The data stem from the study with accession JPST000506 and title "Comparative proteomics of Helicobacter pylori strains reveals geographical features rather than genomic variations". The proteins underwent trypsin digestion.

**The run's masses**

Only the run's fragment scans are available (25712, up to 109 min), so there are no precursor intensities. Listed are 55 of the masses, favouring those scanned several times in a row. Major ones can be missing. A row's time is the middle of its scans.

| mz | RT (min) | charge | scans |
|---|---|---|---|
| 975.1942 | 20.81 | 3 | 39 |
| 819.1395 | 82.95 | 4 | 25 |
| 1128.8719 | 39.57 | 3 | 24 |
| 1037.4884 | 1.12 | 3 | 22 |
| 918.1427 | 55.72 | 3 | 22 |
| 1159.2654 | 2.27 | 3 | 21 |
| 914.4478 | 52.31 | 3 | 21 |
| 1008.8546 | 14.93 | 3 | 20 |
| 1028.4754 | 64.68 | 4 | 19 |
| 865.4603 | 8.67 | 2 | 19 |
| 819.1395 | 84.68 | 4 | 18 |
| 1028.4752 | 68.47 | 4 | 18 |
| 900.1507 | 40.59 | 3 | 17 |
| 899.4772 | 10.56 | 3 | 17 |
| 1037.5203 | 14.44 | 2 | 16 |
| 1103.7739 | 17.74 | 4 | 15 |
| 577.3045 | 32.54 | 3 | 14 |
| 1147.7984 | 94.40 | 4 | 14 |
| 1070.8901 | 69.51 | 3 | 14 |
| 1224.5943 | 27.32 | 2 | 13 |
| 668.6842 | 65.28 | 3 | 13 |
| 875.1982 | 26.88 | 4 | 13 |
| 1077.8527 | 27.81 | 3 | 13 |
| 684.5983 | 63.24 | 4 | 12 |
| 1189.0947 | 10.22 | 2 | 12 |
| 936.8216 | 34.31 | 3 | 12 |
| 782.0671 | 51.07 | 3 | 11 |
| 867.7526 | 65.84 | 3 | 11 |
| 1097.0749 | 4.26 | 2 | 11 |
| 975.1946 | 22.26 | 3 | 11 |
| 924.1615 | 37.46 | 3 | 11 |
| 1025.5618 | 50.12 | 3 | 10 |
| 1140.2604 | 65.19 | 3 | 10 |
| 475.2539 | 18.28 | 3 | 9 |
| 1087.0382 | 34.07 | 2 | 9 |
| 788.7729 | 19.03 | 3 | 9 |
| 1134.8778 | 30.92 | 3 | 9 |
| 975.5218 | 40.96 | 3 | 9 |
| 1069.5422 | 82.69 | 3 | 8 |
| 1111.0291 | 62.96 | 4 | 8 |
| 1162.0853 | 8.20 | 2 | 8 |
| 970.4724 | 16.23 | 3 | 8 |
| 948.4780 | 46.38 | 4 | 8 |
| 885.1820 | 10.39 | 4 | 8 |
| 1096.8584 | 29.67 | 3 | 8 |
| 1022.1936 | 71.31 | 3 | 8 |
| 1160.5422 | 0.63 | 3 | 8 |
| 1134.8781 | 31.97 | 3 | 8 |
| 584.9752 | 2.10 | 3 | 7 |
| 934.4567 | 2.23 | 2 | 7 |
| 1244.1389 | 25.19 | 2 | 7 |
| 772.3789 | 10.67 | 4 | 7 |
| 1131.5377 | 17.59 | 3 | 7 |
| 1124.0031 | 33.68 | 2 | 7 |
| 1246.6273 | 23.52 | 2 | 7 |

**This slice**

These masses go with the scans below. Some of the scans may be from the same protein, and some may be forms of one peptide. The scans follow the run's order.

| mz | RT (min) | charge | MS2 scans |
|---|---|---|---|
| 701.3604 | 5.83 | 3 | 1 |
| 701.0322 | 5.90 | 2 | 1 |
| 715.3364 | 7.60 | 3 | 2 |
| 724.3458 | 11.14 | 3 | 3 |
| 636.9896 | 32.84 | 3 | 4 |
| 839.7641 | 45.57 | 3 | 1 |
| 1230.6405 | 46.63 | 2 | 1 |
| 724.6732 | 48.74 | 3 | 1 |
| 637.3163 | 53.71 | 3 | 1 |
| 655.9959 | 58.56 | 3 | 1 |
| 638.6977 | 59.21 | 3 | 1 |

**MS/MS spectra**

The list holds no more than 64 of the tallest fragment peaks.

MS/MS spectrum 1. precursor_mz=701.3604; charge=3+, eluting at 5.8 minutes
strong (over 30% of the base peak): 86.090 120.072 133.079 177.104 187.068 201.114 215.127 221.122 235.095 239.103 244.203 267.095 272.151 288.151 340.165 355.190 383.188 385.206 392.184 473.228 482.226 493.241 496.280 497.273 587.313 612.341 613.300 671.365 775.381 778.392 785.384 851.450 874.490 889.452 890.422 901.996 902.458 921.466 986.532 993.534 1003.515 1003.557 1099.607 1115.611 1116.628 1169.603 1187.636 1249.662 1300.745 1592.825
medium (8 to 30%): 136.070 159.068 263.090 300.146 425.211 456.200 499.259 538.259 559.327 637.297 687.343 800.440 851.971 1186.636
Interpreted peaks:
385.206 y3 +THK
499.259 y4 +N
612.341 y5 +L
775.381 y6 +Y
890.422 y7 +N[Deamidated]
1003.515 y8 +L
1116.628 y9 +I
1187.636 y10 +A
1300.745 y11 +L
851.450 y15++
901.996 y16++ +T
187.068 b2 +AD
300.146 b3 +L
986.532 b10
1099.607 b11 +I
482.226 y4-NH3
493.241 y8-H2O++
1169.603 y10-H2O
383.188 b4-H2O
496.280 b5-H2O
785.384 b8-NH3
272.151 a3
288.151 internal SSL
392.184 internal LN[Deamidated]Y
Likeliest peptide: ADLTLNSSLAILN[Deamidated]YLNTHK
Confidence: highly likely
Source protein: Amino acid ABC transporter substrate-binding protein (HG562_04725, A0AAE7P9K7)

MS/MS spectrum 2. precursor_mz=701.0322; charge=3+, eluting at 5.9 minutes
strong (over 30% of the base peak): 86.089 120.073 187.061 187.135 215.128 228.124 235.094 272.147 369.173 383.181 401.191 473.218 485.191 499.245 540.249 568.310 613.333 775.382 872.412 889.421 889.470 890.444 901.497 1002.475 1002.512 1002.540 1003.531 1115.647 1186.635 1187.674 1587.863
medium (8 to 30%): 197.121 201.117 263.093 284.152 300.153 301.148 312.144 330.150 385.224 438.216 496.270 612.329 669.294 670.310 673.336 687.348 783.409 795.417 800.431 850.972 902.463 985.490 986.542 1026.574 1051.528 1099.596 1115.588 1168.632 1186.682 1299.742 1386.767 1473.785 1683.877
Against scan 1, this peptide measures about 0.98 Da lighter. The peaks in common include scan 1's b3, b10, b11, y5 and y6. Moved by the same mass, divided by the ion's charge: scan 1's y8 to 1002.540, y9 to 1115.647, y10 to 1186.635, y11 to 1299.742, y15++ to 850.972.
Interpreted peaks:
385.224 y3 +THK
499.245 y4 +N
612.329 y5 +L
775.382 y6 +Y
889.470 y7 +N
1002.540 y8 +L
1115.647 y9 +I
1186.635 y10 +A
1299.742 y11 +L
1386.767 y12 +S
1473.785 y13 +S
1587.863 y14 +N
850.972 y15++ +L
901.497 y16++ +T
300.153 b3 +ADL
401.191 b4 +T
986.542 b10
1099.596 b11 +I
872.412 y7-NH3
985.490 y8-NH3
1168.632 y10-H2O
1683.877 y15-NH3
383.181 b4-H2O
496.270 b5-H2O
Likeliest peptide: ADLTLNSSLAILNYLNTHK
Confidence: almost certain
Source protein: Amino acid ABC transporter substrate-binding protein (HG562_04725, A0AAE7P9K7)

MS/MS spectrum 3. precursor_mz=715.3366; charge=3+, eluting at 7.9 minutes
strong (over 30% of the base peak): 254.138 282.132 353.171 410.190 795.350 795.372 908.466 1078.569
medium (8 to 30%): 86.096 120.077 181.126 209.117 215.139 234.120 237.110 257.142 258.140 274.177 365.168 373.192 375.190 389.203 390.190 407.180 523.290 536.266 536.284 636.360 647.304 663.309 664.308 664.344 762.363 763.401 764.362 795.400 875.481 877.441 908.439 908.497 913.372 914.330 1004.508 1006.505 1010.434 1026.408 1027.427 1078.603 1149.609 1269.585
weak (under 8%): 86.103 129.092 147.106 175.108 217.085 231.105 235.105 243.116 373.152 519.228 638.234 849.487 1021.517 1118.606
Interpreted peaks:
1078.569 y10
647.304 y12++ +NT
258.140 y2-NH3
86.096 imm(L/I)
Likeliest peptide: QSTTSATTANTATTTDSNLQK at M+2
Confidence: about even
Other possibilities: MPHGIGSVLDEFGANLSGGQR at M+2, less likely; Q[Deamidated]STTSATTANTATTTDSNLQK at M+1, less likely
Source protein: Outer membrane protein HopL (BCM300_01095, A0A238GWB9), if the peptide is right

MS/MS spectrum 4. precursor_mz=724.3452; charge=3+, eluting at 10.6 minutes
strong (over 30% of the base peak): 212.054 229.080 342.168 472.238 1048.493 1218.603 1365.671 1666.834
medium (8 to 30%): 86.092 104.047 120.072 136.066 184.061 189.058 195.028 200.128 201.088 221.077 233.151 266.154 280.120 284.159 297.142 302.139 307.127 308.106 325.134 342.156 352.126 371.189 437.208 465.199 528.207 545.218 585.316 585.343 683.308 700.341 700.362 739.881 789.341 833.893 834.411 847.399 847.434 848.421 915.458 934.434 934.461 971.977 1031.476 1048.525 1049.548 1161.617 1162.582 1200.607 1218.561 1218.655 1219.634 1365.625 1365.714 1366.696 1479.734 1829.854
Interpreted peaks:
371.189 y3 +SHK
472.238 y4 +T
585.343 y5 +I
700.362 y6 +D
847.434 y7 +F
934.461 y8 +S
1048.493 y9 +N
1161.617 y10 +L
1218.603 y11 +G
1365.671 y12 +F
739.881 y13++ +I
1666.834 y15 +GM
833.893 y15++
1829.854 y16 +Y
915.458 y16++
971.977 y17++ +L
342.168 b3 +NNL
284.159 y5-H2O++
683.308 y6-NH3
1031.476 y9-NH3
1200.607 y11-H2O
545.218 b5-NH3
789.341 b7-NH3
1219.634 b11-H2O
352.126 internal YGM
1366.696 y12 isotope
Likeliest peptide: NNLYGMIFGLNSFDITSHK
Confidence: almost certain
Source protein: Hemolysin (F7218_05725, A0A1Q2RUL0)

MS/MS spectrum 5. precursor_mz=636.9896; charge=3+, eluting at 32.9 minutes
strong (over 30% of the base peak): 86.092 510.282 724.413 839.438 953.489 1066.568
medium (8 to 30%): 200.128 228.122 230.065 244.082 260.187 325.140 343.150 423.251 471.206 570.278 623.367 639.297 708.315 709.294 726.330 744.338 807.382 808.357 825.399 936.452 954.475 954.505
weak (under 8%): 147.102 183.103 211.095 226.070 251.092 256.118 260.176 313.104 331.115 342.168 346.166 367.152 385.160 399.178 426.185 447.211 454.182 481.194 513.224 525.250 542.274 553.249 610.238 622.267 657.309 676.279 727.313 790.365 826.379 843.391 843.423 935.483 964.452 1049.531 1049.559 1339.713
Interpreted peaks:
260.187 y2 +LK
423.251 y3 +Y
510.282 y4 +S
623.367 y5 +I
724.413 y6 +T
839.438 y7 +D
953.489 y8 +N
1066.568 y9 +I
1339.713 y12 +SSV
342.168 b3 +NLN
471.206 b4 +E
570.278 b5 +V
657.309 b6 +S
744.338 b7 +S
843.423 b8 +V
935.483 y8-H2O
936.452 y8-NH3
1049.559 y9-NH3
325.140 b3-NH3
454.182 b4-NH3
553.249 b5-NH3
639.297 b6-H2O
726.330 b7-H2O
727.313 b7-NH3
825.399 b8-H2O
826.379 b8-NH3
313.104 internal NDT-H2O
331.115 internal NDT
343.150 internal NEV
954.505 y8 isotope
Likeliest peptide: NLNEVSSVINDTISYLK
Confidence: almost certain
Source protein: SabA N-terminal extracellular adhesion domain-containing protein (B0X56_03170, A0ABD6QXU5)

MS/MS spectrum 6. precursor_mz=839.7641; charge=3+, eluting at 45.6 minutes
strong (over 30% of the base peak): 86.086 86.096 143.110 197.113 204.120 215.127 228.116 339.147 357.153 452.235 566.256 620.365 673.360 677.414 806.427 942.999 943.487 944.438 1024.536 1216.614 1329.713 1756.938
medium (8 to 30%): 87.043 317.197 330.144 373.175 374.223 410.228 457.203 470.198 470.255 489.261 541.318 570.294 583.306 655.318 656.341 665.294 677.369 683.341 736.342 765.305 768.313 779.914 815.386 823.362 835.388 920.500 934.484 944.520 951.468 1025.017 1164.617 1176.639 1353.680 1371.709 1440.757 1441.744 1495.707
Interpreted peaks:
620.365 y6
806.427 y7 +E[Carbamidomethyl]
943.487 y8 +H
1216.614 y10 +C[Carbamidomethyl]L
1329.713 y11 +L
1756.938 y15
942.999 y16++ +Q
1024.536 y17++ +Y
470.255 b4
656.341 y11-H2O++
934.484 y16-NH3++
452.235 b4-H2O
944.438 b8-NH3
86.096 imm(L/I)
Likeliest peptide: EINLYQSLLNLC[Carbamidomethyl]LHE[Carbamidomethyl]GFVGIK
Confidence: less likely
Other possibilities: EINLYQSLLNLC[Carbamidomethyl]LHEGFVGIK[Carbamidomethyl], less likely
Localization is not certain.
Source protein: Hemolysin (F7218_05725, A0A1Q2RUL0), if the peptide is right

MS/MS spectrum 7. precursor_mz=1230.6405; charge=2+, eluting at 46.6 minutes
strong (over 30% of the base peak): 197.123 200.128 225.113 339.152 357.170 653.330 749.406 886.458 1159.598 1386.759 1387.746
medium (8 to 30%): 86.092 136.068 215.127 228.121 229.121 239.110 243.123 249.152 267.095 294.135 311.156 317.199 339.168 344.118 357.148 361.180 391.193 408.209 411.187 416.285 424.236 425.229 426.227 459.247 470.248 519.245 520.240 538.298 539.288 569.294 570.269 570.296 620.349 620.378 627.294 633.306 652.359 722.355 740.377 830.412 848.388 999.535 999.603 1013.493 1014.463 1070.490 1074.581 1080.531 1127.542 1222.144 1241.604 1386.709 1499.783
Interpreted peaks:
416.285 y4
620.378 y6 +GF
749.406 y7 +E
886.458 y8 +H
999.535 y9 +L
1159.598 y10 +C[Carbamidomethyl]
1386.709 y12 +NL
1499.783 y13 +L
243.123 b2 +EI
357.170 b3 +N
470.248 b4 +L
633.306 b5 +Y
848.388 b7 +QS
1074.581 b9 +LL
225.113 b2-H2O
339.168 b3-H2O
830.412 b7-H2O
1014.463 b17-NH3++
215.127 a2
1222.144 precursor-NH3++
361.180 internal GFVG
391.193 internal NLY
519.245 internal NLYQ
86.092 imm(L/I)
Likeliest peptide: EINLYQSLLNLC[Carbamidomethyl]LHEGFVGIK
Confidence: almost certain
Source protein: Hemolysin (F7218_05725, A0A1Q2RUL0)

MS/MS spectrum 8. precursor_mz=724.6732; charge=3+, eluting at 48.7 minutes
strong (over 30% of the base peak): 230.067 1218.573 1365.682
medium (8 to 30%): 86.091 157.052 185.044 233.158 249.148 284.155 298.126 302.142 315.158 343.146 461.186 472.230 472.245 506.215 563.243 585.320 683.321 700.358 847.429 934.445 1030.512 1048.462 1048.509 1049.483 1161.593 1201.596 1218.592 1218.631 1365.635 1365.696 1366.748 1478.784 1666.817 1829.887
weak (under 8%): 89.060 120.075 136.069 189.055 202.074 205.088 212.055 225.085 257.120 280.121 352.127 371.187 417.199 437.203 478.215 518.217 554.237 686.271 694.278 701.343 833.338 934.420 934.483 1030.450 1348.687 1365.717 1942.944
Compared with scan 4, the neutral mass is about 0.98 Da heavier. The peaks in common include that scan's y7, y8, y9, y10, y11, y12, y15 and y16. Moved by the same mass: scan 4's b3 to 343.146.
Interpreted peaks:
371.187 y3 +SHK
472.245 y4 +T
585.320 y5 +I
700.358 y6 +D
847.429 y7 +F
934.445 y8 +S
1048.509 y9 +N
1161.593 y10 +L
1218.592 y11 +G
1365.682 y12 +F
683.321 y12++
1478.784 y13 +I
1666.817 y15 +GM
1829.887 y16 +Y
1942.944 y17 +L
230.067 b2 +NN[Deamidated]
343.146 b3 +L
506.215 b4 +Y
563.243 b5 +G
694.278 b6 +M
284.155 y5-H2O++
1030.512 y9-H2O
1201.596 y11-NH3
1348.687 y12-NH3
202.074 a2
315.158 a3
352.127 internal YGM
417.199 internal DITS
Likeliest peptide: NN[Deamidated]LYGMIFGLNSFDITSHK
Confidence: more likely than not
Other possibilities: N[Deamidated]NLYGMIFGLNSFDITSHK, less likely
Localization is not certain.
Source protein: Hemolysin (F7218_05725, A0A1Q2RUL0)

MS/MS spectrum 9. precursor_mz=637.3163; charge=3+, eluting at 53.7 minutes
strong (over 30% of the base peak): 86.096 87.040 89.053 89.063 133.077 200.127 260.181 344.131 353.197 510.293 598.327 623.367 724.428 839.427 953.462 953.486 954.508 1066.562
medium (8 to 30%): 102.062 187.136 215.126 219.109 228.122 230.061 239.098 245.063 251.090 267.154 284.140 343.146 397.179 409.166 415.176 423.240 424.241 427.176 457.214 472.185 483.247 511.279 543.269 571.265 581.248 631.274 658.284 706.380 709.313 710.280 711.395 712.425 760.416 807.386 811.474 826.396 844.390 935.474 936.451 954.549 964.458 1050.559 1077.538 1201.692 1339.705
Relative to scan 5, the neutral mass is about 0.98 Da heavier. Shared peaks include that scan's y3, y4, y5, y6, y7, y8, y9 and y12. Moved by the same mass: scan 5's b3 to 343.146, b4 to 472.185, b5 to 571.265, b6 to 658.284, b8 to 844.390.
Interpreted peaks:
423.240 y3 +YLK
510.293 y4 +S
623.367 y5 +I
724.428 y6 +T
839.427 y7 +D
953.486 y8 +N
1066.562 y9 +I
1339.705 y12 +SSV
228.122 b2 +NL
343.146 b3 +N[Deamidated]
472.185 b4 +E
571.265 b5 +V
658.284 b6 +S
844.390 b8 +SV
706.380 y6-H2O
935.474 y8-H2O
936.451 y8-NH3
711.395 y13-NH3++
826.396 b8-H2O
543.269 a5
86.096 imm(L/I)
Likeliest peptide: NLN[Deamidated]EVSSVINDTISYLK
Confidence: more likely than not
Other possibilities: N[Deamidated]LNEVSSVINDTISYLK, less likely
Localization is not certain.
Source protein: SabA N-terminal extracellular adhesion domain-containing protein (B0X56_03170, A0ABD6QXU5)

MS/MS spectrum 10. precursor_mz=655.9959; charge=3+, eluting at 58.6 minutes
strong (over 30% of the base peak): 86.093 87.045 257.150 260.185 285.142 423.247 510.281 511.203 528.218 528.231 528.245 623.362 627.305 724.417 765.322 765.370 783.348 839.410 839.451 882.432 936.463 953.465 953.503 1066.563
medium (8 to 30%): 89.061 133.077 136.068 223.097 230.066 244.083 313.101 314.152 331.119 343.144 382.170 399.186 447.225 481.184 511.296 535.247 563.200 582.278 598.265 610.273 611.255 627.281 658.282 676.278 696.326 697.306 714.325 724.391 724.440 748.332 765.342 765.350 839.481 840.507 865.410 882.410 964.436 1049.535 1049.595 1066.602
Interpreted peaks:
260.185 y2 +LK
423.247 y3 +Y
510.281 y4 +S
623.362 y5 +I
724.417 y6 +T
839.451 y7 +D
953.503 y8 +N
1066.563 y9 +I
285.142 b2 +[Carbamidomethyl]-NL
399.186 b3 +N
528.245 b4 +E
627.305 b5 +V
714.325 b6 +S
936.463 y8-NH3
1049.535 y9-NH3
382.170 b3-NH3
511.203 b4-NH3
610.273 b5-NH3
696.326 b6-H2O
697.306 b6-NH3
783.348 b7-H2O
882.432 b8-H2O
257.150 a2
331.119 internal NDT
86.093 imm(L/I)
Likeliest peptide: [Carbamidomethyl]-NLNEVSSVINDTISYLK
Confidence: less likely
Source protein: SabA N-terminal extracellular adhesion domain-containing protein (B0X56_03170, A0ABD6QXU5), if the peptide is right

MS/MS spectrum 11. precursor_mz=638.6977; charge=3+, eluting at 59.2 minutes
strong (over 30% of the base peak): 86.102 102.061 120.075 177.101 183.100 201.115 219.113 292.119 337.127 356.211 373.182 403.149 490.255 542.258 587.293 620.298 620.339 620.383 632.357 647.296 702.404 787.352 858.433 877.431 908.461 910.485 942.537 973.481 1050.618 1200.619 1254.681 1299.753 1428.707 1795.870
Interpreted peaks: -
Likeliest peptide: unknown

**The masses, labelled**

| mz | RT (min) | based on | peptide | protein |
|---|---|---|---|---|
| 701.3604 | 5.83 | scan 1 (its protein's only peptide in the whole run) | ADLTLNSSLAILN[Deamidated]YLNTHK | Amino acid ABC transporter substrate-binding protein (A0AAE7P9K7) (rests on one peptide) |
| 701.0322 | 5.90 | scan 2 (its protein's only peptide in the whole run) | ADLTLNSSLAILNYLNTHK | Amino acid ABC transporter substrate-binding protein (A0AAE7P9K7) (rests on one peptide) |
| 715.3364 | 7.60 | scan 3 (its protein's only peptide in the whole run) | QSTTSATTANTATTTDSNLQK at M+2 (uncertain) | Outer membrane protein HopL (A0A238GWB9), if the peptide is right (rests on one peptide) |
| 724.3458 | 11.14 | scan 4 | NNLYGMIFGLNSFDITSHK | Hemolysin (A0A1Q2RUL0) |
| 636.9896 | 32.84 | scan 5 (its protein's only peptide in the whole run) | NLNEVSSVINDTISYLK | SabA N-terminal extracellular adhesion domain-containing protein (A0ABD6QXU5) (rests on one peptide) |
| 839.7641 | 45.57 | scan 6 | EINLYQSLLNLC[Carbamidomethyl]LHE[Carbamidomethyl]GFVGIK (only a guess) | Hemolysin (A0A1Q2RUL0), if the peptide is right |
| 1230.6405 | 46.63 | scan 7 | EINLYQSLLNLC[Carbamidomethyl]LHEGFVGIK | Hemolysin (A0A1Q2RUL0) |
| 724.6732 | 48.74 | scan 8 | NN[Deamidated]LYGMIFGLNSFDITSHK (site uncertain) | Hemolysin (A0A1Q2RUL0) |
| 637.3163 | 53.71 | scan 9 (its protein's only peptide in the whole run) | NLN[Deamidated]EVSSVINDTISYLK (site uncertain) | SabA N-terminal extracellular adhesion domain-containing protein (A0ABD6QXU5) (rests on one peptide) |
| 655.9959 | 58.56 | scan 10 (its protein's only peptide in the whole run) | [Carbamidomethyl]-NLNEVSSVINDTISYLK (only a guess) | SabA N-terminal extracellular adhesion domain-containing protein (A0ABD6QXU5), if the peptide is right (rests on one peptide) |
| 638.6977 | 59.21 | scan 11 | not assigned | - |

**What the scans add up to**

- Scans 4, 7 and 8: 2 peptides of Hemolysin (F7218_05725, A0A1Q2RUL0). These scans cover residues 24-44 and 320-338 of its 433 residues. Scan 6 may belong here too.